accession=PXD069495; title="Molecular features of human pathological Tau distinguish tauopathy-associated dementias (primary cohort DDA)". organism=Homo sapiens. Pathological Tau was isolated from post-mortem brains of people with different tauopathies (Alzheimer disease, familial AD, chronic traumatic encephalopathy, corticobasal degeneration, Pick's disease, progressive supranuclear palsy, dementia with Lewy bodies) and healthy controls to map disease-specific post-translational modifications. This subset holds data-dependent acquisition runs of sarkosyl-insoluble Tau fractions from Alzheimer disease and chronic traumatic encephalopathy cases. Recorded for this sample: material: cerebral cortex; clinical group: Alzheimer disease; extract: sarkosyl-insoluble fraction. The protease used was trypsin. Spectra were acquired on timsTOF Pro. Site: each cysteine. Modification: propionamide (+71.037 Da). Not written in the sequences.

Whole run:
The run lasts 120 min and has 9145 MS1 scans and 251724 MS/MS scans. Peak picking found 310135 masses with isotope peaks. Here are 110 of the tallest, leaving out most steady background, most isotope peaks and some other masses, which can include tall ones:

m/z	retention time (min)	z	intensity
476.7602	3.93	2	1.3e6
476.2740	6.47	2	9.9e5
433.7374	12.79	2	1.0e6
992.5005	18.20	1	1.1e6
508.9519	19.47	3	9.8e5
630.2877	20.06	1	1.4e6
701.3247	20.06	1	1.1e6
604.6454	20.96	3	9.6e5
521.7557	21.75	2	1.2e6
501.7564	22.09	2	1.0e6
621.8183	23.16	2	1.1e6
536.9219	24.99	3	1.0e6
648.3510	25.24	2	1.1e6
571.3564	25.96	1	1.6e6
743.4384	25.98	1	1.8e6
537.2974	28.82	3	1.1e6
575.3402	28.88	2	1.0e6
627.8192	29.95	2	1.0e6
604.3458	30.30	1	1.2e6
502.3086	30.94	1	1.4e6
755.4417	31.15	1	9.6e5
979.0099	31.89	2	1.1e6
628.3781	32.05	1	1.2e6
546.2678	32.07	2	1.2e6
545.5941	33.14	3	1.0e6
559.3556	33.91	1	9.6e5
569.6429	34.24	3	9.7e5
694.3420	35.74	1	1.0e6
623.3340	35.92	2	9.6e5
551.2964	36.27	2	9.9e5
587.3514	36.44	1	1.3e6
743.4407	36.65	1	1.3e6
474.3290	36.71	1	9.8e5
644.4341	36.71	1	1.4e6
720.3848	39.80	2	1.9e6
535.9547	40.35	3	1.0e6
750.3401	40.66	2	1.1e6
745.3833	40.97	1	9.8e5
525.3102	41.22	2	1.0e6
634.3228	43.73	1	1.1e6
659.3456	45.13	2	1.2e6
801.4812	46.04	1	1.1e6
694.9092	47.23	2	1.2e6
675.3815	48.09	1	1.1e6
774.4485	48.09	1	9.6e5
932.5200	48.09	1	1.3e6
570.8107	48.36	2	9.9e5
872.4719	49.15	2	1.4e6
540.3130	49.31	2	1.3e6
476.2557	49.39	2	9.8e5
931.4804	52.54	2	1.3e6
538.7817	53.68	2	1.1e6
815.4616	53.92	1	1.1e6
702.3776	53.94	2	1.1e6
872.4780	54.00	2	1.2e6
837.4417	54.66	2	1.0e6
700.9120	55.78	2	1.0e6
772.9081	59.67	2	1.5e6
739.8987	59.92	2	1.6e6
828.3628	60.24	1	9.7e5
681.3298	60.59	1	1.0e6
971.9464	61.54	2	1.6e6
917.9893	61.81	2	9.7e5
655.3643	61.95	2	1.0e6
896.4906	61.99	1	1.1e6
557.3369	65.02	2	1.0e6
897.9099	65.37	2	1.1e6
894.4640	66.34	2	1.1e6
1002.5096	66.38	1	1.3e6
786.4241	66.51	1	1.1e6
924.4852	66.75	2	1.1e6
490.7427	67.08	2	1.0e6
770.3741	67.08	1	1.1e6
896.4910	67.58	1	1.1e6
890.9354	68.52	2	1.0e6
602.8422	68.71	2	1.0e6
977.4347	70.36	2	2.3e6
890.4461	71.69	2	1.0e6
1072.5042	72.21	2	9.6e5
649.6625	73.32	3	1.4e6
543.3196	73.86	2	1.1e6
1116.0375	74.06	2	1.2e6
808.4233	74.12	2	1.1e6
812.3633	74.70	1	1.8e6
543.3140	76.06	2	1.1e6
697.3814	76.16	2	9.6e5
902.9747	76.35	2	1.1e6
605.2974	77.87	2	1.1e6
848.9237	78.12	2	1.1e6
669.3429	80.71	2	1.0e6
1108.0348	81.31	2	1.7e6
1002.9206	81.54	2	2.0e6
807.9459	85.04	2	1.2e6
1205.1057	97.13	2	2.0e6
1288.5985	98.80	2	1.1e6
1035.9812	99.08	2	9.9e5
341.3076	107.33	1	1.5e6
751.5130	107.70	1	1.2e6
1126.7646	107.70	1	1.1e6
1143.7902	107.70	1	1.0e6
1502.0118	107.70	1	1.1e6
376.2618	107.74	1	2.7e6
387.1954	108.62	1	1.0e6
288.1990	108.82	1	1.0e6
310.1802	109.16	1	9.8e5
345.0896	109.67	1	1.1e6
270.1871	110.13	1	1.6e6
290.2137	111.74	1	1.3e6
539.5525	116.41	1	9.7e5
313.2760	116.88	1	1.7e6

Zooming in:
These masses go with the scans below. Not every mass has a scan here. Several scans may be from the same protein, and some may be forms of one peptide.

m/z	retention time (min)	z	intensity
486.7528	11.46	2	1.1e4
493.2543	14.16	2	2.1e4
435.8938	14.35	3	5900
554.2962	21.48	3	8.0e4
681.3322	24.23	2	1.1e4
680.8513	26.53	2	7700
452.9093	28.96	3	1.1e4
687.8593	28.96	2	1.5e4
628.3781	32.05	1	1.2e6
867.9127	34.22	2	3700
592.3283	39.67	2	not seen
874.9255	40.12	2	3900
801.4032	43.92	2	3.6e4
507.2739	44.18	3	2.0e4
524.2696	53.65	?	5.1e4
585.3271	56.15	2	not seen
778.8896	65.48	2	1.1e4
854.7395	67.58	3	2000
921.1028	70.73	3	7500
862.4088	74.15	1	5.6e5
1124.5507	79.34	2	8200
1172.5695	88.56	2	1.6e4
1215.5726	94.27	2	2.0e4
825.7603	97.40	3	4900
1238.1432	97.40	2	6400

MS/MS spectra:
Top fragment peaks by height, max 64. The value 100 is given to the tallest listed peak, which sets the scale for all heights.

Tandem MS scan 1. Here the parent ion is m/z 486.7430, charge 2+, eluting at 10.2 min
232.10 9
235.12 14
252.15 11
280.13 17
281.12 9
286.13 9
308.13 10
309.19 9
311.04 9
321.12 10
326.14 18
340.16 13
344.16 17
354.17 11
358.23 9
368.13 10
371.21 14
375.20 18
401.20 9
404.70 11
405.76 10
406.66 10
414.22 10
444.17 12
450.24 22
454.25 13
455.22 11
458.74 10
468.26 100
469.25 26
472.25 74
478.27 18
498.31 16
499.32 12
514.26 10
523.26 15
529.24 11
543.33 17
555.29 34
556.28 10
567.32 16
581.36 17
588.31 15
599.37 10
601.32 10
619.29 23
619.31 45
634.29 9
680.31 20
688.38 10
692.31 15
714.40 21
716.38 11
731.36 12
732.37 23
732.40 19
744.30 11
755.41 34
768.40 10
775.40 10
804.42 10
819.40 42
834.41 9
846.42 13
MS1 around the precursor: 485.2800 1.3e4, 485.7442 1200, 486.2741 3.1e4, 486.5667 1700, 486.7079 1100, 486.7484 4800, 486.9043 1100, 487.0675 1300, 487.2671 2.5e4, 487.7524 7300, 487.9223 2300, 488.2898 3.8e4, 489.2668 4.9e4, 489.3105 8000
Leading candidate: no reliable match

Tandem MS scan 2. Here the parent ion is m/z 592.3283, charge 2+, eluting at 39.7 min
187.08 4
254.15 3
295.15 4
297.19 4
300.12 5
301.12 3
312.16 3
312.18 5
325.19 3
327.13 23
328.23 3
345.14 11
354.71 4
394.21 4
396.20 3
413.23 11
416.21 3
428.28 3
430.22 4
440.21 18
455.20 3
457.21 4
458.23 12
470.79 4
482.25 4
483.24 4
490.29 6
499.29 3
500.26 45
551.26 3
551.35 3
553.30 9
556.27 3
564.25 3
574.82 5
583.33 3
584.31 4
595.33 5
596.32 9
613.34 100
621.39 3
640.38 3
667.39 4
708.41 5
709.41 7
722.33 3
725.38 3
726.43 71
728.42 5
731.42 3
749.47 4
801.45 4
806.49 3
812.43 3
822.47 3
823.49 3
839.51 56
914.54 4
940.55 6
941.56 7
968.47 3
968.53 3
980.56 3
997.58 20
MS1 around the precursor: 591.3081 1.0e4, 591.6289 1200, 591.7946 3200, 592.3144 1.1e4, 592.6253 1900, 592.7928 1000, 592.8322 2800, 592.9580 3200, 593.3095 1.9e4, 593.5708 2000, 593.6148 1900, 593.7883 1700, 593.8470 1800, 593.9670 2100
Leading candidate: DAGTLLLSTHR, probability 99%
Source protein: Vacuolar protein-sorting-associated protein 36 (VPS36, Q86VN1)
Identified fragments:
187.08 4 n/a
254.15 3 n/a
295.15 4 y2-NH3
297.19 4 n/a
300.12 5 n/a
301.12 3 n/a
312.16 3 n/a
312.18 5 y2
325.19 3 n/a
327.13 23 b4-H2O
328.23 3 n/a
345.14 11 b4
354.71 4 y6-H2O++
394.21 4 n/a
396.20 3 y3-NH3
413.23 11 y3
416.21 3 n/a
428.28 3 n/a
430.22 4 n/a
440.21 18 b5-H2O
455.20 3 n/a
457.21 4 n/a
458.23 12 b5
470.79 4 y8++
482.25 4 y4-H2O
483.24 4 y4-NH3
490.29 6 y9-H2O++
499.29 3 y9++
500.26 45 y4
551.26 3 n/a
551.35 3 n/a
553.30 9 b6-H2O
556.27 3 n/a
564.25 3 n/a
574.82 5 n/a
583.33 3 precursor-H2O++
584.31 4 n/a
595.33 5 y5-H2O
596.32 9 y5-NH3
613.34 100 y5
621.39 3 n/a
640.38 3 n/a
667.39 4 n/a
708.41 5 y6-H2O
709.41 7 y6-NH3
722.33 3 n/a
725.38 3 n/a
726.43 71 y6
728.42 5 n/a
731.42 3 n/a
749.47 4 n/a
801.45 4 n/a
806.49 3 n/a
812.43 3 n/a
822.47 3 y7-NH3
823.49 3 n/a
839.51 56 y7
914.54 4 n/a
940.55 6 y8
941.56 7 y8 isotope
968.47 3 n/a
968.53 3 n/a
980.56 3 y9-NH3
997.58 20 y9

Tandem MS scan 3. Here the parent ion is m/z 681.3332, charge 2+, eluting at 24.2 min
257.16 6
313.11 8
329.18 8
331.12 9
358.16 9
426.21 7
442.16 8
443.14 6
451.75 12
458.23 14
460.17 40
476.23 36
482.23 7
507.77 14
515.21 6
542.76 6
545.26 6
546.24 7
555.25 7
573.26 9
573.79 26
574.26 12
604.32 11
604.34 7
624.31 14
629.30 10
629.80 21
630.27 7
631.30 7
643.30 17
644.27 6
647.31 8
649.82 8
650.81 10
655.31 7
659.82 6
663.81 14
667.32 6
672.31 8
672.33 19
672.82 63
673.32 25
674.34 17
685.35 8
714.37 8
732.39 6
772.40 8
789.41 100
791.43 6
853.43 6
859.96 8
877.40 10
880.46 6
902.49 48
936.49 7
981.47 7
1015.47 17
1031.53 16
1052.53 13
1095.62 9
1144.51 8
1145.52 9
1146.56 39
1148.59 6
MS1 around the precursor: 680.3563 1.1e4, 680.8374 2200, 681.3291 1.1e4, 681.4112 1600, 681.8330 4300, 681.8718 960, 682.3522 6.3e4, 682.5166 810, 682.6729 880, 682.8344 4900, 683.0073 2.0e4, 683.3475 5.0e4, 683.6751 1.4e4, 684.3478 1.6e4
Leading candidate: no reliable match

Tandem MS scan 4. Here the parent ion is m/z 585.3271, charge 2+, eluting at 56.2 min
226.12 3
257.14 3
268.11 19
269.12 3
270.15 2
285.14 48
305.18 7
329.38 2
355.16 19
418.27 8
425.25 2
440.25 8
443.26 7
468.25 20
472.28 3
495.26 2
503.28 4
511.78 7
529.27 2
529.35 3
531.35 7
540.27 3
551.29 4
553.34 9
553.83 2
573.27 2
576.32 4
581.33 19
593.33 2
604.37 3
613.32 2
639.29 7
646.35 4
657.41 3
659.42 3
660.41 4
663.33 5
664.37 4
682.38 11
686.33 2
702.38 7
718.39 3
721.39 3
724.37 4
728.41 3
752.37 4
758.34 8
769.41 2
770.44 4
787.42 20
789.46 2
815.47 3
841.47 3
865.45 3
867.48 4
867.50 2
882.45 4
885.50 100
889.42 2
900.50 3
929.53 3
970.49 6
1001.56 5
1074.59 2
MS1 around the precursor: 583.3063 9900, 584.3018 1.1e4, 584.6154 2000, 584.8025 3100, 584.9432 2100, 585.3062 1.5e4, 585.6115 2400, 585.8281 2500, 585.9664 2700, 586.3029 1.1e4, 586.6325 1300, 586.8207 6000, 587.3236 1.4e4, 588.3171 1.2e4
Leading candidate: no peptide assigned

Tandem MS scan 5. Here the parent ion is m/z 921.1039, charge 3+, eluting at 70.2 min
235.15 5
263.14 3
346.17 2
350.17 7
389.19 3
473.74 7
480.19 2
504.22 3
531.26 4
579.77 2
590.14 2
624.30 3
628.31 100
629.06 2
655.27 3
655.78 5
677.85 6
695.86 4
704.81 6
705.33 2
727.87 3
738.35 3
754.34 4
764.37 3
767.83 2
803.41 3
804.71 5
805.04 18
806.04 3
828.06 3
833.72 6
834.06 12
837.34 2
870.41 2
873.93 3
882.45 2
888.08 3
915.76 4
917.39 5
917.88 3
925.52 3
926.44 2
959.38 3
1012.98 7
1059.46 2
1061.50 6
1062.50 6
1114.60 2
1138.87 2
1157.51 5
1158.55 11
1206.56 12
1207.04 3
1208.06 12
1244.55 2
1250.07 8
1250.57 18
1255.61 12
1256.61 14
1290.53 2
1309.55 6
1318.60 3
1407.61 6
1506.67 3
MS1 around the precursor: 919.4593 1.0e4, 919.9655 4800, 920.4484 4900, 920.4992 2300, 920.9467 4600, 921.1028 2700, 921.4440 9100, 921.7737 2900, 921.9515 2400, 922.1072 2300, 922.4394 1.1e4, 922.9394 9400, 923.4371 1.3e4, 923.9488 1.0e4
Leading candidate: VYSPYQDYYEVVPPN(+0.98)AHEATYVR, probability 40%
Source protein: Pleckstrin homology domain-containing family B member 1 (PLEKHB1, Q9UF11), if the peptide is right
Identified fragments:
235.15 5 a2
263.14 3 b2
346.17 2 n/a
350.17 7 b3
389.19 3 n/a
473.74 7 y8++
480.19 2 n/a
504.22 3 n/a
531.26 4 y9++
579.77 2 n/a
590.14 2 n/a
624.30 3 n/a
628.31 100 y11++
629.06 2 n/a
655.27 3 n/a
655.78 5 n/a
677.85 6 y12++
695.86 4 n/a
704.81 6 n/a
705.33 2 n/a
727.87 3 n/a
738.35 3 b6
754.34 4 n/a
764.37 3 n/a
767.83 2 n/a
803.41 3 n/a
804.71 5 y20+++
805.04 18 n/a
806.04 3 n/a
828.06 3 n/a
833.72 6 y21+++
834.06 12 y21+++ isotope
837.34 2 n/a
870.41 2 n/a
873.93 3 n/a
882.45 2 n/a
888.08 3 y22+++
915.76 4 n/a
917.39 5 n/a
917.88 3 n/a
925.52 3 n/a
926.44 2 n/a
959.38 3 n/a
1012.98 7 n/a
1059.46 2 n/a
1061.50 6 y9
1062.50 6 y9 isotope
1114.60 2 n/a
1138.87 2 n/a
1157.51 5 n/a
1158.55 11 y10
1206.56 12 y20++
1207.04 3 n/a
1208.06 12 n/a
1244.55 2 b21++
1250.07 8 y21++
1250.57 18 y21++ isotope
1255.61 12 y11
1256.61 14 y11 isotope
1290.53 2 b10-H2O
1309.55 6 n/a
1318.60 3 n/a
1407.61 6 b11
1506.67 3 b12

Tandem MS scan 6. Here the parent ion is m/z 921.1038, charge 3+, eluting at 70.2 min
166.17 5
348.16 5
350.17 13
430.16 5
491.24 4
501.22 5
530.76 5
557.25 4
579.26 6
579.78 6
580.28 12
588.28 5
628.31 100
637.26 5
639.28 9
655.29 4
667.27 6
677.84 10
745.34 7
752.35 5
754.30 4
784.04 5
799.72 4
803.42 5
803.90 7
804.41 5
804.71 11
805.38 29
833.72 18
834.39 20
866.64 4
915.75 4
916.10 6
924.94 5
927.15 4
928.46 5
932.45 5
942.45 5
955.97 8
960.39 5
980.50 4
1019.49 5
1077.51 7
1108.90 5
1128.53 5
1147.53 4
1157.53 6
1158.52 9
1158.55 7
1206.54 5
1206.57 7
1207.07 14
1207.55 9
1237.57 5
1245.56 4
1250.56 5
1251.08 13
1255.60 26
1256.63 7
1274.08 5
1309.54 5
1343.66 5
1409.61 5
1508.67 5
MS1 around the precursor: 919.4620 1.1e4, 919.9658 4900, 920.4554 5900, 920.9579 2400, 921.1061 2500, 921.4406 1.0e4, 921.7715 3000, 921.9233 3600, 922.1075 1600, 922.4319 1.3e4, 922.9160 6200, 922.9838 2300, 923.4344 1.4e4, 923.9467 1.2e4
Leading candidate: VYSPYQDYYEVVPPN(+0.98)AHEATYVR, probability 50%
Source protein: Pleckstrin homology domain-containing family B member 1 (PLEKHB1, Q9UF11), if the peptide is right
Identified fragments:
166.17 5 n/a
348.16 5 YSP internal
350.17 13 b3
430.16 5 n/a
491.24 4 n/a
501.22 5 n/a
530.76 5 n/a
557.25 4 n/a
579.26 6 n/a
579.78 6 y10++
580.28 12 n/a
588.28 5 n/a
628.31 100 y11++
637.26 5 n/a
639.28 9 n/a
655.29 4 n/a
667.27 6 n/a
677.84 10 y12++
745.34 7 n/a
752.35 5 n/a
754.30 4 n/a
784.04 5 n/a
799.72 4 n/a
803.42 5 n/a
803.90 7 n/a
804.41 5 n/a
804.71 11 y20+++
805.38 29 n/a
833.72 18 y21+++
834.39 20 n/a
866.64 4 n/a
915.75 4 n/a
916.10 6 n/a
924.94 5 n/a
927.15 4 n/a
928.46 5 y8-H2O
932.45 5 n/a
942.45 5 n/a
955.97 8 n/a
960.39 5 n/a
980.50 4 n/a
1019.49 5 n/a
1077.51 7 n/a
1108.90 5 n/a
1128.53 5 n/a
1147.53 4 n/a
1157.53 6 n/a
1158.52 9 n/a
1158.55 7 y10
1206.54 5 n/a
1206.57 7 y20++
1207.07 14 y20++ isotope
1207.55 9 n/a
1237.57 5 n/a
1245.56 4 n/a
1250.56 5 n/a
1251.08 13 n/a
1255.60 26 y11
1256.63 7 n/a
1274.08 5 n/a
1309.54 5 n/a
1343.66 5 n/a
1409.61 5 n/a
1508.67 5 n/a

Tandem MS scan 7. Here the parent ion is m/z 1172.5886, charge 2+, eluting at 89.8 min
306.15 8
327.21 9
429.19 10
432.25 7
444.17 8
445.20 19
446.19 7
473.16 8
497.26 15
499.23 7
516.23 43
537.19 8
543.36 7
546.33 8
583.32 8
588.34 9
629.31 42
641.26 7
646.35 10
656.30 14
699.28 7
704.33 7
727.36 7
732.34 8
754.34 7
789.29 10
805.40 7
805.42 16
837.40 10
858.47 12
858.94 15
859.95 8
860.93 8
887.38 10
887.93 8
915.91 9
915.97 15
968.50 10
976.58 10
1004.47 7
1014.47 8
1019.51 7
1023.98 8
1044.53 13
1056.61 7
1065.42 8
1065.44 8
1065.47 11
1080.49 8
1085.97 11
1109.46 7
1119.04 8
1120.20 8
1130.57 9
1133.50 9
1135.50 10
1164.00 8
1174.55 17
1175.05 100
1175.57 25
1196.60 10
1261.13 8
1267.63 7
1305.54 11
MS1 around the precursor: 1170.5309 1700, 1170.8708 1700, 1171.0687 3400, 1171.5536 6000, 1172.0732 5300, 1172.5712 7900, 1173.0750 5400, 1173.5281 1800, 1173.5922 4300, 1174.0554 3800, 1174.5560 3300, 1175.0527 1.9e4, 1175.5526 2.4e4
Leading candidate: DLSEALPETSMDPITGVGVVASR, probability 90%
Source protein: Multivesicular body subunit 12B (MVB12B, Q9H7P6)
Identified fragments:
306.15 8 n/a
327.21 9 n/a
429.19 10 n/a
432.25 7 y4
444.17 8 n/a
445.20 19 b4
446.19 7 n/a
473.16 8 n/a
497.26 15 n/a
499.23 7 n/a
516.23 43 b5
537.19 8 n/a
543.36 7 n/a
546.33 8 n/a
583.32 8 n/a
588.34 9 y6
629.31 42 b6
641.26 7 n/a
646.35 10 n/a
656.30 14 n/a
699.28 7 n/a
704.33 7 n/a
727.36 7 n/a
732.34 8 n/a
754.34 7 n/a
789.29 10 n/a
805.40 7 n/a
805.42 16 n/a
837.40 10 b8-H2O
858.47 12 n/a
858.94 15 n/a
859.95 8 n/a
860.93 8 n/a
887.38 10 n/a
887.93 8 n/a
915.91 9 n/a
915.97 15 n/a
968.50 10 n/a
976.58 10 n/a
1004.47 7 n/a
1014.47 8 n/a
1019.51 7 n/a
1023.98 8 n/a
1044.53 13 n/a
1056.61 7 n/a
1065.42 8 n/a
1065.44 8 n/a
1065.47 11 n/a
1080.49 8 n/a
1085.97 11 n/a
1109.46 7 n/a
1119.04 8 n/a
1120.20 8 n/a
1130.57 9 n/a
1133.50 9 n/a
1135.50 10 n/a
1164.00 8 n/a
1174.55 17 b11
1175.05 100 n/a
1175.57 25 n/a
1196.60 10 n/a
1261.13 8 n/a
1267.63 7 n/a
1305.54 11 n/a

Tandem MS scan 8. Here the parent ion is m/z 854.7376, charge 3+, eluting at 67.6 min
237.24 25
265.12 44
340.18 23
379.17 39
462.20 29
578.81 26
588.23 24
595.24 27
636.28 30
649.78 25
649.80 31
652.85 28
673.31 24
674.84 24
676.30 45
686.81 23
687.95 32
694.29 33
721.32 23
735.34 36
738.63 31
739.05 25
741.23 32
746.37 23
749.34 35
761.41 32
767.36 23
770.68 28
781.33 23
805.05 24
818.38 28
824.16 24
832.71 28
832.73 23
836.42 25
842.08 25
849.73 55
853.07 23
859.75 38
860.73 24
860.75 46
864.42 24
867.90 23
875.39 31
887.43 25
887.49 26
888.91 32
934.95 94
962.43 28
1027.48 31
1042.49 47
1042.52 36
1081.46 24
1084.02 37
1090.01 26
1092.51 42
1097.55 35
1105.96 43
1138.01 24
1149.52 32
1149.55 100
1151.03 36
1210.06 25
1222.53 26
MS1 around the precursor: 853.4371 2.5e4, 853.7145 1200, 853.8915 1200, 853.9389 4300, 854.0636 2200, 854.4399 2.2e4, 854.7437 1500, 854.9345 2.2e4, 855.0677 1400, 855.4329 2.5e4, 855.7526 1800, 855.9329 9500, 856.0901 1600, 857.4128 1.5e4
Leading candidate: none found

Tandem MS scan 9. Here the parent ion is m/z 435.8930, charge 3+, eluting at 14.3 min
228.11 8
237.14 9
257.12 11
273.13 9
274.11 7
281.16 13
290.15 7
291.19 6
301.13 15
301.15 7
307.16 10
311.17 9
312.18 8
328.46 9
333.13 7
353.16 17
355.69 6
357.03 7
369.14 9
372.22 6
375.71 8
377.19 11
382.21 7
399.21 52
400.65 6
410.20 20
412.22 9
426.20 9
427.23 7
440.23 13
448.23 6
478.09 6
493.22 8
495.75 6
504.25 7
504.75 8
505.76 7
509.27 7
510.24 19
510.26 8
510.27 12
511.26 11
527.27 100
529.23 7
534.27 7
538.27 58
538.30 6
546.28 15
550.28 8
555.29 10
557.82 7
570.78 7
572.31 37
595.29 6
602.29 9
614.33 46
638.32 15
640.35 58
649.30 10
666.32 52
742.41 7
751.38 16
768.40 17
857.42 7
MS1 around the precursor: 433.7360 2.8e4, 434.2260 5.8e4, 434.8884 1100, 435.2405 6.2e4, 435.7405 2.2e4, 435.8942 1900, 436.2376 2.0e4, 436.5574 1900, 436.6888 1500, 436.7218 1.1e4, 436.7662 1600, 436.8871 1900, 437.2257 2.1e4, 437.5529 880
Leading candidate: QAVE(-18.01)QQIQSHR, probability 85%
Source protein: Kinesin-1 heavy chain (KIF5B, P33176)
Identified fragments:
228.11 8 n/a
237.14 9 n/a
257.12 11 QQ internal
273.13 9 n/a
274.11 7 n/a
281.16 13 b3-H2O
290.15 7 n/a
291.19 6 n/a
301.13 15 n/a
301.15 7 n/a
307.16 10 n/a
311.17 9 n/a
312.18 8 y2
328.46 9 n/a
333.13 7 n/a
353.16 17 QSH internal
355.69 6 n/a
357.03 7 n/a
369.14 9 n/a
372.22 6 n/a
375.71 8 y6-H2O++
377.19 11 n/a
382.21 7 a4
399.21 52 y3
400.65 6 n/a
410.20 20 b4
412.22 9 n/a
426.20 9 n/a
427.23 7 n/a
440.23 13 y7-NH3++
448.23 6 n/a
478.09 6 n/a
493.22 8 n/a
495.75 6 y8-NH3++
504.25 7 y8++
504.75 8 n/a
505.76 7 n/a
509.27 7 y4-H2O
510.24 19 y4-NH3
510.26 8 n/a
510.27 12 a5
511.26 11 n/a
527.27 100 y4
529.23 7 n/a
534.27 7 n/a
538.27 58 b5
538.30 6 n/a
546.28 15 n/a
550.28 8 n/a
555.29 10 n/a
557.82 7 n/a
570.78 7 n/a
572.31 37 n/a
595.29 6 n/a
602.29 9 n/a
614.33 46 n/a
638.32 15 a6
640.35 58 y5
649.30 10 b6-NH3
666.32 52 b6
742.41 7 n/a
751.38 16 y6-NH3
768.40 17 y6
857.42 7 n/a

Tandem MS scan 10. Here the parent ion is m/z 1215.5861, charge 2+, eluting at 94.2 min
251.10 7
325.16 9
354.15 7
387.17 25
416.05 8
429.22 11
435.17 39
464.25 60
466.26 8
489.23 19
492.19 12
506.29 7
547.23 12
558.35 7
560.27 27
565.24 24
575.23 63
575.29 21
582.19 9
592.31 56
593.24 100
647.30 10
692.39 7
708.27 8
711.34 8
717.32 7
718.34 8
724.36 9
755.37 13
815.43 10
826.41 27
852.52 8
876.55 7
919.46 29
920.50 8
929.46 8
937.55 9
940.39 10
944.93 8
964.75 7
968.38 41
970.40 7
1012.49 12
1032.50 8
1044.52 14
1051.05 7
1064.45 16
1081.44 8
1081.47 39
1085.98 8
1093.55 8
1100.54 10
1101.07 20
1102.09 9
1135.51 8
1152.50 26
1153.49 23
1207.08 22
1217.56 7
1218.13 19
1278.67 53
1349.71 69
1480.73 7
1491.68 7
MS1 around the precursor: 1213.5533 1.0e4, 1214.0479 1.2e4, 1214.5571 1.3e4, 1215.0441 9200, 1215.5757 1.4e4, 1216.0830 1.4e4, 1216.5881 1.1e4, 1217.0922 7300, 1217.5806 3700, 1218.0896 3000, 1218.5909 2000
Leading candidate: no confident match

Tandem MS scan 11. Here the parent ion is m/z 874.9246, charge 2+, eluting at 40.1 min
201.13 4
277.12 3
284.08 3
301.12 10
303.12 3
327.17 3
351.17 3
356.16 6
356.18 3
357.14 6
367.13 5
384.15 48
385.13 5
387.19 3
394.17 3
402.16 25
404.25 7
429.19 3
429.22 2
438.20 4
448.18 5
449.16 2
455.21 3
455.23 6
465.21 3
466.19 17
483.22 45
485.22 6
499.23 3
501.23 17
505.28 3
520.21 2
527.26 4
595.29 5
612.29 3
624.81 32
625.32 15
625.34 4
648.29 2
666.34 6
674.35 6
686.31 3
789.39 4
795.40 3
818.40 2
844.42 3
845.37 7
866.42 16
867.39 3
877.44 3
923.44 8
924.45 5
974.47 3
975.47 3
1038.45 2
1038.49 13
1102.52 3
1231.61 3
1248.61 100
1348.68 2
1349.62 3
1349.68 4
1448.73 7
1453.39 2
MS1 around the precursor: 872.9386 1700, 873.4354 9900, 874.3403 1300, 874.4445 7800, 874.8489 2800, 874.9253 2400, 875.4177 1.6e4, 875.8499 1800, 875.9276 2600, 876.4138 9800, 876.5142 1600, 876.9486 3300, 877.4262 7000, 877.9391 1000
Leading candidate: NGETVPIDEQFDKEK, probability 99%
Source protein: Kinesin-1 heavy chain (KIF5B, P33176)
Identified fragments:
201.13 4 n/a
277.12 3 n/a
284.08 3 n/a
301.12 10 b3
303.12 3 n/a
327.17 3 n/a
351.17 3 n/a
356.16 6 n/a
356.18 3 n/a
357.14 6 n/a
367.13 5 n/a
384.15 48 b4-H2O
385.13 5 b4-NH3
387.19 3 GETV internal
394.17 3 n/a
402.16 25 b4
404.25 7 y3
429.19 3 n/a
429.22 2 n/a
438.20 4 n/a
448.18 5 n/a
449.16 2 n/a
455.21 3 n/a
455.23 6 n/a
465.21 3 n/a
466.19 17 n/a
483.22 45 b5-H2O
485.22 6 n/a
499.23 3 n/a
501.23 17 b5
505.28 3 n/a
520.21 2 n/a
527.26 4 n/a
595.29 5 n/a
612.29 3 n/a
624.81 32 y10++
625.32 15 n/a
625.34 4 n/a
648.29 2 n/a
666.34 6 y5
674.35 6 y11++
686.31 3 n/a
789.39 4 y13++
795.40 3 n/a
818.40 2 n/a
844.42 3 n/a
845.37 7 n/a
866.42 16 precursor-NH3++
867.39 3 n/a
877.44 3 n/a
923.44 8 y7
924.45 5 n/a
974.47 3 n/a
975.47 3 n/a
1038.45 2 n/a
1038.49 13 y8
1102.52 3 n/a
1231.61 3 n/a
1248.61 100 y10
1348.68 2 n/a
1349.62 3 n/a
1349.68 4 n/a
1448.73 7 y12
1453.39 2 n/a

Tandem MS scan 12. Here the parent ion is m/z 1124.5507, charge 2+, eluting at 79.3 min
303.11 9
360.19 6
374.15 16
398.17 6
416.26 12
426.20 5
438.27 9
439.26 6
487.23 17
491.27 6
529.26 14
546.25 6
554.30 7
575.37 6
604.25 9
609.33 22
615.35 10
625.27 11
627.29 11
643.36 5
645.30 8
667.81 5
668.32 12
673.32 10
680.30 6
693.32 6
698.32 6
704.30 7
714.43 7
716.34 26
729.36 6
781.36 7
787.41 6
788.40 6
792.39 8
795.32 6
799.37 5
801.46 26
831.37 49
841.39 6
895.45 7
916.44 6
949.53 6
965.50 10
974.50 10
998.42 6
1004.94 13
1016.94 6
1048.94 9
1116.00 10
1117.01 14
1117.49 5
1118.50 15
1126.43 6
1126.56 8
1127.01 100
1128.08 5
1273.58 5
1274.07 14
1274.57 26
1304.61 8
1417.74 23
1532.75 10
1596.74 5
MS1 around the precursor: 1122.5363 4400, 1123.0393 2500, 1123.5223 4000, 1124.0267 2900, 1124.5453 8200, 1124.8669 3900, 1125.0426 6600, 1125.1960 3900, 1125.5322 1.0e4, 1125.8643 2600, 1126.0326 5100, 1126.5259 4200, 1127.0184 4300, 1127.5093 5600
Leading candidate: CQALSAADPGSDLFSVQALQR, probability 99%
Source protein: Spectrin alpha chain, erythrocytic 1 (SPTA1, P02549)
Identified fragments:
303.11 9 b2
360.19 6 n/a
374.15 16 b3
398.17 6 n/a
416.26 12 y3
426.20 5 n/a
438.27 9 n/a
439.26 6 n/a
487.23 17 b4
491.27 6 n/a
529.26 14 n/a
546.25 6 n/a
554.30 7 n/a
575.37 6 n/a
604.25 9 n/a
609.33 22 n/a
615.35 10 y5
625.27 11 n/a
627.29 11 b6-H2O
643.36 5 n/a
645.30 8 b6
667.81 5 n/a
668.32 12 n/a
673.32 10 n/a
680.30 6 n/a
693.32 6 n/a
698.32 6 b7-H2O
704.30 7 n/a
714.43 7 y6
716.34 26 b7
729.36 6 n/a
781.36 7 n/a
787.41 6 n/a
788.40 6 n/a
792.39 8 n/a
795.32 6 n/a
799.37 5 n/a
801.46 26 y7
831.37 49 b8
841.39 6 n/a
895.45 7 n/a
916.44 6 n/a
949.53 6 n/a
965.50 10 n/a
974.50 10 n/a
998.42 6 n/a
1004.94 13 n/a
1016.94 6 n/a
1048.94 9 n/a
1116.00 10 n/a
1117.01 14 n/a
1117.49 5 n/a
1118.50 15 n/a
1126.43 6 n/a
1126.56 8 n/a
1127.01 100 n/a
1128.08 5 n/a
1273.58 5 n/a
1274.07 14 n/a
1274.57 26 n/a
1304.61 8 n/a
1417.74 23 y13
1532.75 10 y14
1596.74 5 n/a

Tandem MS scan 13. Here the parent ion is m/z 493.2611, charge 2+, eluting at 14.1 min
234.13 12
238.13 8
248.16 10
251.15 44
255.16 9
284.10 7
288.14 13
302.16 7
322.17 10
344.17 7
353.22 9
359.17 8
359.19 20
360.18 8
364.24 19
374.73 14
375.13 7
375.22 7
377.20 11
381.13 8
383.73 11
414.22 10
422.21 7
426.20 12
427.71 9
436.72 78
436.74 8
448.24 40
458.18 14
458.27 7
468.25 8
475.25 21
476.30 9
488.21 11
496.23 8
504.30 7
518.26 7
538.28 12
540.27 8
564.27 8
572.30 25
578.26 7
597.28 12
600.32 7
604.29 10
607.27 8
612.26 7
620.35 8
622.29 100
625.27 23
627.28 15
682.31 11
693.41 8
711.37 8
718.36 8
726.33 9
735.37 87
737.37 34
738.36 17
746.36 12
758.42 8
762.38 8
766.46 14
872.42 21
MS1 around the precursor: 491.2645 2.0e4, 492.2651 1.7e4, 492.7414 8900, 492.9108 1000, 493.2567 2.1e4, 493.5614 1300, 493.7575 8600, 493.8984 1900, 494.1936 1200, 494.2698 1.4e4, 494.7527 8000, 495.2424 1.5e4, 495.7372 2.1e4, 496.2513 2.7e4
Leading candidate: LHLCAETK, probability 99%
Source protein: Pleckstrin homology domain-containing family B member 1 (PLEKHB1, Q9UF11)
Identified fragments:
234.13 12 n/a
238.13 8 n/a
248.16 10 y2
251.15 44 b2
255.16 9 n/a
284.10 7 n/a
288.14 13 LC internal
302.16 7 n/a
322.17 10 n/a
344.17 7 n/a
353.22 9 n/a
359.17 8 n/a
359.19 20 y3-H2O
360.18 8 y3-NH3
364.24 19 b3
374.73 14 n/a
375.13 7 CAE internal
375.22 7 n/a
377.20 11 y3
381.13 8 n/a
383.73 11 n/a
414.22 10 n/a
422.21 7 n/a
426.20 12 n/a
427.71 9 y7-H2O++
436.72 78 y7++
436.74 8 n/a
448.24 40 y4
458.18 14 n/a
458.27 7 n/a
468.25 8 n/a
475.25 21 n/a
476.30 9 n/a
488.21 11 LCAE internal
496.23 8 HLCA internal
504.30 7 n/a
518.26 7 n/a
538.28 12 b4
540.27 8 n/a
564.27 8 n/a
572.30 25 n/a
578.26 7 n/a
597.28 12 n/a
600.32 7 n/a
604.29 10 n/a
607.27 8 n/a
612.26 7 n/a
620.35 8 n/a
622.29 100 y5
625.27 23 n/a
627.28 15 n/a
682.31 11 n/a
693.41 8 n/a
711.37 8 n/a
718.36 8 n/a
726.33 9 n/a
735.37 87 y6
737.37 34 n/a
738.36 17 b6
746.36 12 n/a
758.42 8 n/a
762.38 8 n/a
766.46 14 n/a
872.42 21 y7

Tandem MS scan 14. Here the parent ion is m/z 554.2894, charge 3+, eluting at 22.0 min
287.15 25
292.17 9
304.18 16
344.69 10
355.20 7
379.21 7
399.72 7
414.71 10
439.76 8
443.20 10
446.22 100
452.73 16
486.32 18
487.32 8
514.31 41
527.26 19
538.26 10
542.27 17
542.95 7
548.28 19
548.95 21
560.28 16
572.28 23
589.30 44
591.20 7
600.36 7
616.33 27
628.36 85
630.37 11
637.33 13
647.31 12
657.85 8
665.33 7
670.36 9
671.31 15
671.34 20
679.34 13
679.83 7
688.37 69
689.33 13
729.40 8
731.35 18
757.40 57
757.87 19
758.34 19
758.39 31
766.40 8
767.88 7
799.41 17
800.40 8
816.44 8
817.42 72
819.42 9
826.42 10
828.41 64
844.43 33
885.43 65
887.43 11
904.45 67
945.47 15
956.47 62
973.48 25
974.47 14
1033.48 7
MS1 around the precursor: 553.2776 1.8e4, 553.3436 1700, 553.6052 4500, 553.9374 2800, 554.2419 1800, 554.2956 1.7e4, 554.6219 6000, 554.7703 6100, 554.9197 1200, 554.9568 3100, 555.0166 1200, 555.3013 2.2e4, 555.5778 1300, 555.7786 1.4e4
Leading candidate: FRPLNESEVNRGDK, probability 99%
Source protein: Kinesin-1 heavy chain (KIF5B, P33176)
Identified fragments:
287.15 25 b2-NH3
292.17 9 n/a
304.18 16 b2
344.69 10 y6++
355.20 7 n/a
379.21 7 b6++
399.72 7 n/a
414.71 10 n/a
439.76 8 n/a
443.20 10 NRGD internal
446.22 100 n/a
452.73 16 y8++
486.32 18 a4
487.32 8 n/a
514.31 41 b4
527.26 19 n/a
538.26 10 n/a
542.27 17 n/a
542.95 7 n/a
548.28 19 precursor-H2O+++
548.95 21 n/a
560.28 16 n/a
572.28 23 y5-NH3
589.30 44 y5
591.20 7 n/a
600.36 7 a5
616.33 27 n/a
628.36 85 b5
630.37 11 n/a
637.33 13 n/a
647.31 12 n/a
657.85 8 n/a
665.33 7 n/a
670.36 9 y6-H2O
671.31 15 n/a
671.34 20 y6-NH3
679.34 13 y12++
679.83 7 n/a
688.37 69 y6
689.33 13 n/a
729.40 8 a6
731.35 18 n/a
757.40 57 b6
757.87 19 b13++
758.34 19 n/a
758.39 31 n/a
766.40 8 n/a
767.88 7 n/a
799.41 17 y7-H2O
800.40 8 y7-NH3
816.44 8 a7
817.42 72 y7
819.42 9 n/a
826.42 10 b7-H2O
828.41 64 n/a
844.43 33 b7
885.43 65 n/a
887.43 11 y8-NH3
904.45 67 y8
945.47 15 n/a
956.47 62 b8-NH3
973.48 25 b8
974.47 14 n/a
1033.48 7 y9

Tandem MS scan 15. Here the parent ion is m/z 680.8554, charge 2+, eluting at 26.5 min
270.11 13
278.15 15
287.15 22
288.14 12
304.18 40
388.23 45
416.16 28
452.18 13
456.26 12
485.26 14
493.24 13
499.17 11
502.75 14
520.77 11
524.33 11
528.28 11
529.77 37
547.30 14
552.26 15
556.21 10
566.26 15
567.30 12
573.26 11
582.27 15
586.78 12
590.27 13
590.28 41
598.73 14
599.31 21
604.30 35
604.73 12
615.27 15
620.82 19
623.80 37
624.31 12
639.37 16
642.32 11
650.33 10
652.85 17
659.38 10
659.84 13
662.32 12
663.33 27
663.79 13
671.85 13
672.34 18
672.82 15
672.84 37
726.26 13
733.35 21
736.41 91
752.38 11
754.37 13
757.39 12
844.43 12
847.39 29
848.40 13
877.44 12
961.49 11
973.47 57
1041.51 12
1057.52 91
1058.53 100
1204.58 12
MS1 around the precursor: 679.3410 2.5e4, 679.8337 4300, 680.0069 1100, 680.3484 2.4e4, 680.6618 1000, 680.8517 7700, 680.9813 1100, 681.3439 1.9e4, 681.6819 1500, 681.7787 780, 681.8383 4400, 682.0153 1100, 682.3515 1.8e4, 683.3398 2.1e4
Against scan 14, the neutral mass is about 300.15 Da lighter. Shared peaks include that scan's b2, b6, b7 and b8. Moved by the same mass: scan 14's y6 to 388.23 (y3 here), y8 to 604.30 (y5 here), y9 to 733.35 (y6 here).
Leading candidate: FRPLNESEVNR, probability 99%
Source protein: Kinesin-1 heavy chain (KIF5B, P33176)
Identified fragments:
270.11 13 n/a
278.15 15 n/a
287.15 22 b2-NH3
288.14 12 n/a
304.18 40 b2
388.23 45 y3
416.16 28 n/a
452.18 13 n/a
456.26 12 n/a
485.26 14 n/a
493.24 13 n/a
499.17 11 n/a
502.75 14 n/a
520.77 11 n/a
524.33 11 n/a
528.28 11 n/a
529.77 37 n/a
547.30 14 n/a
552.26 15 n/a
556.21 10 n/a
566.26 15 n/a
567.30 12 n/a
573.26 11 n/a
582.27 15 n/a
586.78 12 n/a
590.27 13 n/a
590.28 41 n/a
598.73 14 n/a
599.31 21 n/a
604.30 35 y5
604.73 12 n/a
615.27 15 n/a
620.82 19 n/a
623.80 37 n/a
624.31 12 n/a
639.37 16 n/a
642.32 11 n/a
650.33 10 n/a
652.85 17 n/a
659.38 10 n/a
659.84 13 n/a
662.32 12 n/a
663.33 27 n/a
663.79 13 n/a
671.85 13 precursor-H2O++
672.34 18 precursor-NH3++
672.82 15 n/a
672.84 37 n/a
726.26 13 n/a
733.35 21 y6
736.41 91 n/a
752.38 11 n/a
754.37 13 n/a
757.39 12 b6
844.43 12 b7
847.39 29 y7
848.40 13 n/a
877.44 12 n/a
961.49 11 n/a
973.47 57 b8
1041.51 12 n/a
1057.52 91 y9
1058.53 100 y9 isotope
1204.58 12 n/a

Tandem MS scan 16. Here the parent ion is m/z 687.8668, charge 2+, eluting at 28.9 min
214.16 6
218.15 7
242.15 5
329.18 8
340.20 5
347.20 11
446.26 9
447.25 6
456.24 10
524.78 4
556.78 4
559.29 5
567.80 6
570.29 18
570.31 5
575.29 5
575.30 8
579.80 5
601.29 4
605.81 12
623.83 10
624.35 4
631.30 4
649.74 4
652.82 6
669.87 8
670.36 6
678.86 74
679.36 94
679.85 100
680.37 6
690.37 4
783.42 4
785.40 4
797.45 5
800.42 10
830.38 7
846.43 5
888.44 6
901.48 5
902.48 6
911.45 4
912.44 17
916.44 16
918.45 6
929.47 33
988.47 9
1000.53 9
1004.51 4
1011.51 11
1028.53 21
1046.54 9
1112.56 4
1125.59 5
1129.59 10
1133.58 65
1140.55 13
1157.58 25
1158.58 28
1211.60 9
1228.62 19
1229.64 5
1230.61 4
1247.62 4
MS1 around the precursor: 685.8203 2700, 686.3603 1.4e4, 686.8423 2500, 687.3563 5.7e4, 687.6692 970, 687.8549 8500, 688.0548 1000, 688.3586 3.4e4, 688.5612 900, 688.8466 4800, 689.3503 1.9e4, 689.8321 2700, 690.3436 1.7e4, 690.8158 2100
Leading candidate: QISSLRDEVEAK, probability 99%
Source protein: Kinesin-1 heavy chain (KIF5B, P33176)
Identified fragments:
214.16 6 a2
218.15 7 y2
242.15 5 b2
329.18 8 b3
340.20 5 n/a
347.20 11 y3
446.26 9 y4
447.25 6 n/a
456.24 10 b8-H2O++
524.78 4 n/a
556.78 4 n/a
559.29 5 n/a
567.80 6 n/a
570.29 18 b10-H2O++
570.31 5 n/a
575.29 5 n/a
575.30 8 y5
579.80 5 n/a
601.29 4 n/a
605.81 12 b11-H2O++
623.83 10 y11++
624.35 4 n/a
631.30 4 n/a
649.74 4 n/a
652.82 6 n/a
669.87 8 n/a
670.36 6 n/a
678.86 74 precursor-H2O++
679.36 94 precursor-NH3++
679.85 100 precursor-NH3++ isotope
680.37 6 n/a
690.37 4 n/a
783.42 4 n/a
785.40 4 n/a
797.45 5 n/a
800.42 10 b7
830.38 7 n/a
846.43 5 y7
888.44 6 n/a
901.48 5 a8
902.48 6 n/a
911.45 4 b8-H2O
912.44 17 b8-NH3
916.44 16 n/a
918.45 6 n/a
929.47 33 b8
988.47 9 n/a
1000.53 9 n/a
1004.51 4 n/a
1011.51 11 b9-NH3
1028.53 21 b9
1046.54 9 y9
1112.56 4 n/a
1125.59 5 n/a
1129.59 10 a10
1133.58 65 y10
1140.55 13 b10-NH3
1157.58 25 b10
1158.58 28 b10 isotope
1211.60 9 b11-NH3
1228.62 19 b11
1229.64 5 y11-NH3
1230.61 4 n/a
1247.62 4 n/a

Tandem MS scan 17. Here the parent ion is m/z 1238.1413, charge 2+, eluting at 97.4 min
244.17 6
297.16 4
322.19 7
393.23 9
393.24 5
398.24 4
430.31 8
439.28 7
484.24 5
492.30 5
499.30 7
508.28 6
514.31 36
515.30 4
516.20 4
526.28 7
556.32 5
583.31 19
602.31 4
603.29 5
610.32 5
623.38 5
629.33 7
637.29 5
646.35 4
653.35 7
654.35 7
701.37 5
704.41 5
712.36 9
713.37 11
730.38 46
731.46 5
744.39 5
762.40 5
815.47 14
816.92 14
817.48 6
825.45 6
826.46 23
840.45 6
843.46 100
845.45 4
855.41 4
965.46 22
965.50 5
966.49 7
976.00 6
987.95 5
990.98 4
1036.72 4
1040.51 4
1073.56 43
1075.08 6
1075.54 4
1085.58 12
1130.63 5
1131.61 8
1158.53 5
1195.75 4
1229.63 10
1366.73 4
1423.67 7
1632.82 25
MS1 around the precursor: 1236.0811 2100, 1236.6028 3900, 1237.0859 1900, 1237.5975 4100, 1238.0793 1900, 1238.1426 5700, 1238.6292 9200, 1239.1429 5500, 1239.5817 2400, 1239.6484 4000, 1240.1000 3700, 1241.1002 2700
Leading candidate: DTLPVGFIPIQETVDTQEVAFR, probability 90%
Source protein: Multivesicular body subunit 12B (MVB12B, Q9H7P6)
Identified fragments:
244.17 6 n/a
297.16 4 n/a
322.19 7 y2
393.23 9 y3
393.24 5 n/a
398.24 4 n/a
430.31 8 n/a
439.28 7 n/a
484.24 5 n/a
492.30 5 y4
499.30 7 n/a
508.28 6 b5-H2O
514.31 36 PVGFI internal
515.30 4 n/a
516.20 4 n/a
526.28 7 b5
556.32 5 n/a
583.31 19 b6
602.31 4 n/a
603.29 5 n/a
610.32 5 n/a
623.38 5 n/a
629.33 7 n/a
637.29 5 n/a
646.35 4 n/a
653.35 7 n/a
654.35 7 n/a
701.37 5 n/a
704.41 5 n/a
712.36 9 b7-H2O
713.37 11 n/a
730.38 46 b7
731.46 5 n/a
744.39 5 n/a
762.40 5 n/a
815.47 14 a8
816.92 14 y14++
817.48 6 n/a
825.45 6 b8-H2O
826.46 23 n/a
840.45 6 n/a
843.46 100 b8
845.45 4 n/a
855.41 4 n/a
965.46 22 y8
965.50 5 n/a
966.49 7 y17-H2O++
976.00 6 n/a
987.95 5 n/a
990.98 4 n/a
1036.72 4 n/a
1040.51 4 n/a
1073.56 43 y19++
1075.08 6 n/a
1075.54 4 n/a
1085.58 12 n/a
1130.63 5 n/a
1131.61 8 n/a
1158.53 5 n/a
1195.75 4 n/a
1229.63 10 precursor-NH3++
1366.73 4 n/a
1423.67 7 n/a
1632.82 25 y14

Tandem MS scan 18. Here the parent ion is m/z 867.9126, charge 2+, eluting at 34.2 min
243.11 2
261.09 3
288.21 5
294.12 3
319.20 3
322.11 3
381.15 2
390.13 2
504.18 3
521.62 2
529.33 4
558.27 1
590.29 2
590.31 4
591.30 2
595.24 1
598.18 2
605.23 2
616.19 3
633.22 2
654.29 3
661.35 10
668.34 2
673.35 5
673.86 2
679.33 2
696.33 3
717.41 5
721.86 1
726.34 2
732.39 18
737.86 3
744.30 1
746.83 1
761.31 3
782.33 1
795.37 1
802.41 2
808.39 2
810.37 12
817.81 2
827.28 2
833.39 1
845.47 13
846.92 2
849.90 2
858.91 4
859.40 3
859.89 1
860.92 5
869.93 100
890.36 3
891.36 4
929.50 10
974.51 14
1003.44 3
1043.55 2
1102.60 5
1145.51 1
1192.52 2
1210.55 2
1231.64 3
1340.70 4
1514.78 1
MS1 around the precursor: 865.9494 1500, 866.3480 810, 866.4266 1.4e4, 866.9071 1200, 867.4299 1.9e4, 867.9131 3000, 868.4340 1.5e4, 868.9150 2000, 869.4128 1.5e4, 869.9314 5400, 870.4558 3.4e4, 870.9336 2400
Leading candidate: MEENEKELAACQLR, probability 99%
Source protein: Kinesin-1 heavy chain (KIF5B, P33176)
Identified fragments:
243.11 2 n/a
261.09 3 b2
288.21 5 y2
294.12 3 n/a
319.20 3 n/a
322.11 3 n/a
381.15 2 n/a
390.13 2 b3
504.18 3 b4
521.62 2 n/a
529.33 4 n/a
558.27 1 n/a
590.29 2 n/a
590.31 4 y4
591.30 2 n/a
595.24 1 n/a
598.18 2 n/a
605.23 2 n/a
616.19 3 b5-NH3
633.22 2 b5
654.29 3 n/a
661.35 10 y5
668.34 2 n/a
673.35 5 y11++
673.86 2 n/a
679.33 2 n/a
696.33 3 n/a
717.41 5 n/a
721.86 1 n/a
726.34 2 n/a
732.39 18 y6
737.86 3 y12++
744.30 1 b6-NH3
746.83 1 n/a
761.31 3 b6
782.33 1 n/a
795.37 1 n/a
802.41 2 n/a
808.39 2 n/a
810.37 12 n/a
817.81 2 n/a
827.28 2 n/a
833.39 1 n/a
845.47 13 y7
846.92 2 n/a
849.90 2 n/a
858.91 4 precursor-H2O++
859.40 3 precursor-NH3++
859.89 1 n/a
860.92 5 n/a
869.93 100 n/a
890.36 3 b7
891.36 4 n/a
929.50 10 n/a
974.51 14 y8
1003.44 3 b8
1043.55 2 n/a
1102.60 5 y9
1145.51 1 b10
1192.52 2 n/a
1210.55 2 n/a
1231.64 3 y10
1340.70 4 n/a
1514.78 1 n/a

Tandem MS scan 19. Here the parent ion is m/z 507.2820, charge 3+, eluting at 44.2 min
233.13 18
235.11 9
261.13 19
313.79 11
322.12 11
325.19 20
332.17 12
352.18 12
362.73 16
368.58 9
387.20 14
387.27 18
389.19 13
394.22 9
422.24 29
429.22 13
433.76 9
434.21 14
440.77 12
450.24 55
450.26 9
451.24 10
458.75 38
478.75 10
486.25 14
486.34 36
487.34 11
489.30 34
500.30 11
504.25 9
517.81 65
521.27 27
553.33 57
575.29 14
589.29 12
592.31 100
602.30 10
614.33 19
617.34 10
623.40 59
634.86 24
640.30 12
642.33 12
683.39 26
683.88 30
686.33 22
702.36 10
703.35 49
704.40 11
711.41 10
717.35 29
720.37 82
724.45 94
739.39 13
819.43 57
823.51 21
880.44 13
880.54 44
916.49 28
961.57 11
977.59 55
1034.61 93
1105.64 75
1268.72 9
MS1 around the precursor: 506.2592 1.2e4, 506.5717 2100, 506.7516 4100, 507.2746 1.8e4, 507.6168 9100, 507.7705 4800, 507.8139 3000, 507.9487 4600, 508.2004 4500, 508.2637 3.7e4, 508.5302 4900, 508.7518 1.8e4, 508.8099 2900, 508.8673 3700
Leading candidate: GPPYAGPGVTHVIVR, probability 99%
Source protein: Pleckstrin homology domain-containing family B member 1 (PLEKHB1, Q9UF11)
Identified fragments:
233.13 18 n/a
235.11 9 YA internal
261.13 19 n/a
313.79 11 n/a
322.12 11 n/a
325.19 20 n/a
332.17 12 n/a
352.18 12 n/a
362.73 16 y6++
368.58 9 n/a
387.20 14 n/a
387.27 18 y3
389.19 13 n/a
394.22 9 n/a
422.24 29 n/a
429.22 13 PPYA internal
433.76 9 n/a
434.21 14 n/a
440.77 12 y8++
450.24 55 n/a
450.26 9 n/a
451.24 10 n/a
458.75 38 n/a
478.75 10 n/a
486.25 14 n/a
486.34 36 y4
487.34 11 n/a
489.30 34 y9++
500.30 11 n/a
504.25 9 n/a
517.81 65 y10++
521.27 27 n/a
553.33 57 y11++
575.29 14 n/a
589.29 12 n/a
592.31 100 n/a
602.30 10 n/a
614.33 19 n/a
617.34 10 n/a
623.40 59 y5
634.86 24 y12++
640.30 12 b7
642.33 12 n/a
683.39 26 y13++
683.88 30 y13++ isotope
686.33 22 n/a
702.36 10 n/a
703.35 49 n/a
704.40 11 n/a
711.41 10 n/a
717.35 29 n/a
720.37 82 n/a
724.45 94 y6
739.39 13 n/a
819.43 57 n/a
823.51 21 y7
880.44 13 n/a
880.54 44 y8
916.49 28 n/a
961.57 11 n/a
977.59 55 y9
1034.61 93 y10
1105.64 75 y11
1268.72 9 y12

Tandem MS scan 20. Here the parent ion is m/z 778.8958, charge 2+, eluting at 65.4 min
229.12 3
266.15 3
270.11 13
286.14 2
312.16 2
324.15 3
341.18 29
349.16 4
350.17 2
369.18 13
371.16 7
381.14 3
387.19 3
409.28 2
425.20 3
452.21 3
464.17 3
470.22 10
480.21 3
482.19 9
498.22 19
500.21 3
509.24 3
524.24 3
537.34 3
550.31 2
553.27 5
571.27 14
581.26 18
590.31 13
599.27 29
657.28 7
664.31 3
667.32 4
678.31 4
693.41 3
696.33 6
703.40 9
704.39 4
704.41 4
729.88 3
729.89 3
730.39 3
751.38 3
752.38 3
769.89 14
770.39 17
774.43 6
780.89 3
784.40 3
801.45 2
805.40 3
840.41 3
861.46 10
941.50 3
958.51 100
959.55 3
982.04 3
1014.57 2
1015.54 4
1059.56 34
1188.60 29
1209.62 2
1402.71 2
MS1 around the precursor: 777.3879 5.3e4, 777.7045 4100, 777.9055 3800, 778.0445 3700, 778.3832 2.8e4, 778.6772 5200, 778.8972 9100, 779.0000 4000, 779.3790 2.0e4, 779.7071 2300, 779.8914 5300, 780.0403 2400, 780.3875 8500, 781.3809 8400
Leading candidate: GPDVETPSAIQICR, probability 99%
Source protein: Isoform 7 of Cytosolic acyl coenzyme A thioester hydrolase (ACOT7, O00154-7) (or a close relative)
Identified fragments:
229.12 3 VE internal
266.15 3 n/a
270.11 13 b3
286.14 2 TPS internal
312.16 2 PDV internal
324.15 3 n/a
341.18 29 a4
349.16 4 y2
350.17 2 n/a
369.18 13 b4
371.16 7 n/a
381.14 3 n/a
387.19 3 n/a
409.28 2 n/a
425.20 3 n/a
452.21 3 n/a
464.17 3 n/a
470.22 10 a5
480.21 3 b5-H2O
482.19 9 n/a
498.22 19 b5
500.21 3 n/a
509.24 3 n/a
524.24 3 n/a
537.34 3 n/a
550.31 2 n/a
553.27 5 n/a
571.27 14 a6
581.26 18 b6-H2O
590.31 13 y4
599.27 29 b6
657.28 7 n/a
664.31 3 n/a
667.32 4 n/a
678.31 4 b7-H2O
693.41 3 n/a
696.33 6 b7
703.40 9 y5
704.39 4 n/a
704.41 4 n/a
729.88 3 n/a
729.89 3 n/a
730.39 3 n/a
751.38 3 n/a
752.38 3 n/a
769.89 14 precursor-H2O++
770.39 17 precursor-NH3++
774.43 6 y6
780.89 3 n/a
784.40 3 n/a
801.45 2 n/a
805.40 3 n/a
840.41 3 n/a
861.46 10 y7
941.50 3 y8-NH3
958.51 100 y8
959.55 3 n/a
982.04 3 n/a
1014.57 2 n/a
1015.54 4 n/a
1059.56 34 y9
1188.60 29 y10
1209.62 2 n/a
1402.71 2 y12

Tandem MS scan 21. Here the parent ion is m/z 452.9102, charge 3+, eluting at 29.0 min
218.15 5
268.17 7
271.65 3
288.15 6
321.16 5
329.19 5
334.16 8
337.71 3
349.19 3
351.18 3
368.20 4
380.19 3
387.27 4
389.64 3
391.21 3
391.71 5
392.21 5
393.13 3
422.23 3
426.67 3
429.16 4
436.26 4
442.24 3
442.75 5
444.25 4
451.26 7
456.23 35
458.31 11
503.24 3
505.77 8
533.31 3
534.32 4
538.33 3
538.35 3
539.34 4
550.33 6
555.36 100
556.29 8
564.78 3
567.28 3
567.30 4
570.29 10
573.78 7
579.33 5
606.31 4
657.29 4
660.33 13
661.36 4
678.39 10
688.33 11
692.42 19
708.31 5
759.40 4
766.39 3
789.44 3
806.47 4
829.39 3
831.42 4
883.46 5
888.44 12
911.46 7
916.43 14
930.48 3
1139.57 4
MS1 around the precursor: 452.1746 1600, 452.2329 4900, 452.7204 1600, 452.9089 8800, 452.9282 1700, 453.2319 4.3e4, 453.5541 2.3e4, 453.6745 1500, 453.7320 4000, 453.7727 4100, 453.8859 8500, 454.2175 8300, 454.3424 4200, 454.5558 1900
Leading candidate: no peptide assigned

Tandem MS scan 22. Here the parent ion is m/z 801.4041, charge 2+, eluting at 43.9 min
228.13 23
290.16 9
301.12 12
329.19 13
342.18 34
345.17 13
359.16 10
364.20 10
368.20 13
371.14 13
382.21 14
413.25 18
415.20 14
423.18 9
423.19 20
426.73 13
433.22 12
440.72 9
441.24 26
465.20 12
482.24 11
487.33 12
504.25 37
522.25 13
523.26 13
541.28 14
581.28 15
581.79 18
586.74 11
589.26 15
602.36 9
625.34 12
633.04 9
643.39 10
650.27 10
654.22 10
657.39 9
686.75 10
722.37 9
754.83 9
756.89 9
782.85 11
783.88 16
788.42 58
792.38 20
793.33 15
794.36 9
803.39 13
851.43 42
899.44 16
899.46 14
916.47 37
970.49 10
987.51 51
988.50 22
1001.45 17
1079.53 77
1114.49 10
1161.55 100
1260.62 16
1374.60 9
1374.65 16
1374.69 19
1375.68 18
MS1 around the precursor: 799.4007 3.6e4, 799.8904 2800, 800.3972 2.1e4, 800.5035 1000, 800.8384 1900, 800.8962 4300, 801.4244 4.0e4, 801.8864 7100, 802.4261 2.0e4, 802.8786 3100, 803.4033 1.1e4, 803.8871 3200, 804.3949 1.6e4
Leading candidate: VQNVCAQGEDILNK, probability 99%
Source protein: Spectrin alpha chain, erythrocytic 1 (SPTA1, P02549)
Identified fragments:
228.13 23 b2
290.16 9 n/a
301.12 12 n/a
329.19 13 n/a
342.18 34 b3
345.17 13 n/a
359.16 10 n/a
364.20 10 n/a
368.20 13 n/a
371.14 13 n/a
382.21 14 n/a
413.25 18 a4
415.20 14 n/a
423.18 9 n/a
423.19 20 n/a
426.73 13 n/a
433.22 12 n/a
440.72 9 n/a
441.24 26 b4
465.20 12 n/a
482.24 11 n/a
487.33 12 y4
504.25 37 n/a
522.25 13 n/a
523.26 13 n/a
541.28 14 n/a
581.28 15 y10++
581.79 18 n/a
586.74 11 n/a
589.26 15 n/a
602.36 9 y5
625.34 12 n/a
633.04 9 n/a
643.39 10 n/a
650.27 10 n/a
654.22 10 n/a
657.39 9 n/a
686.75 10 n/a
722.37 9 n/a
754.83 9 n/a
756.89 9 n/a
782.85 11 n/a
783.88 16 n/a
788.42 58 y7
792.38 20 precursor-H2O++
793.33 15 n/a
794.36 9 n/a
803.39 13 n/a
851.43 42 n/a
899.44 16 y8-NH3
899.46 14 n/a
916.47 37 y8
970.49 10 y9-NH3
987.51 51 y9
988.50 22 n/a
1001.45 17 n/a
1079.53 77 n/a
1114.49 10 n/a
1161.55 100 y10
1260.62 16 y11
1374.60 9 n/a
1374.65 16 y12
1374.69 19 n/a
1375.68 18 n/a
Apparently also in the isolation window: YVTSAPMPEPQAPGR, 2+, precursor 800.90. Ions: y3 329.19, y6 625.34, y8 851.43, y10 1079.53

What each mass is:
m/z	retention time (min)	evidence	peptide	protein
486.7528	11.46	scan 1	unassigned	-
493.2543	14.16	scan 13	LHLCAETK	PLEKHB1
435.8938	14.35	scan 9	QAVE(-18.01)QQIQSHR	KIF5B
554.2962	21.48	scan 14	FRPLNESEVNRGDK	KIF5B
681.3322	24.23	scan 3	unassigned	-
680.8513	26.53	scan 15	FRPLNESEVNR	KIF5B
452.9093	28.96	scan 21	unassigned	-
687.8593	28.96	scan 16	QISSLRDEVEAK	KIF5B
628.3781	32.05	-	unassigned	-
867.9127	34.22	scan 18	MEENEKELAACQLR	KIF5B
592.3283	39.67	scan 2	DAGTLLLSTHR	VPS36
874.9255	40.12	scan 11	NGETVPIDEQFDKEK	KIF5B
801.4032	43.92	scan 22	VQNVCAQGEDILNK	SPTA1
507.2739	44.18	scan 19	GPPYAGPGVTHVIVR	PLEKHB1
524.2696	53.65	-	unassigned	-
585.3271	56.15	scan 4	unassigned	-
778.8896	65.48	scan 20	GPDVETPSAIQICR	ACOT7 (or a close relative)
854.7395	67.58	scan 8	unassigned	-
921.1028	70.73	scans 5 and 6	VYSPYQDYYEVVPPN(+0.98)AHEATYVR (uncertain)	PLEKHB1, if the peptide is right
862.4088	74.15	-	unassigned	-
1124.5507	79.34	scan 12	CQALSAADPGSDLFSVQALQR	SPTA1
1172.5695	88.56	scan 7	DLSEALPETSMDPITGVGVVASR	MVB12B
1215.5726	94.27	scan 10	unassigned	-
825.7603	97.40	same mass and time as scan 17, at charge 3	DTLPVGFIPIQETVDTQEVAFR	MVB12B
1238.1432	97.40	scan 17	DTLPVGFIPIQETVDTQEVAFR	MVB12B

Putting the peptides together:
- Scans 7 and 17: 2 peptides of Multivesicular body subunit 12B (MVB12B, Q9H7P6). These scans cover residues 37-59 and 121-142 of its 319 residues.
- Scans 9, 11, 14, 15, 16 and 18: 6 peptides of Kinesin-1 heavy chain (KIF5B, P33176). These scans cover residues 15-28, 370-384, 622-635, 699-709 and 715-726 of its 963 residues.
- Scans 12 and 22: 2 peptides of Spectrin alpha chain, erythrocytic 1 (SPTA1, P02549). These scans cover residues 1203-1223 and 1875-1888 of its 2419 residues.
- Scans 13 and 19: 2 peptides of Pleckstrin homology domain-containing family B member 1 (PLEKHB1, Q9UF11). These scans cover residues 106-113 and 194-208 of its 243 residues. Scans 5 and 6 may belong here too.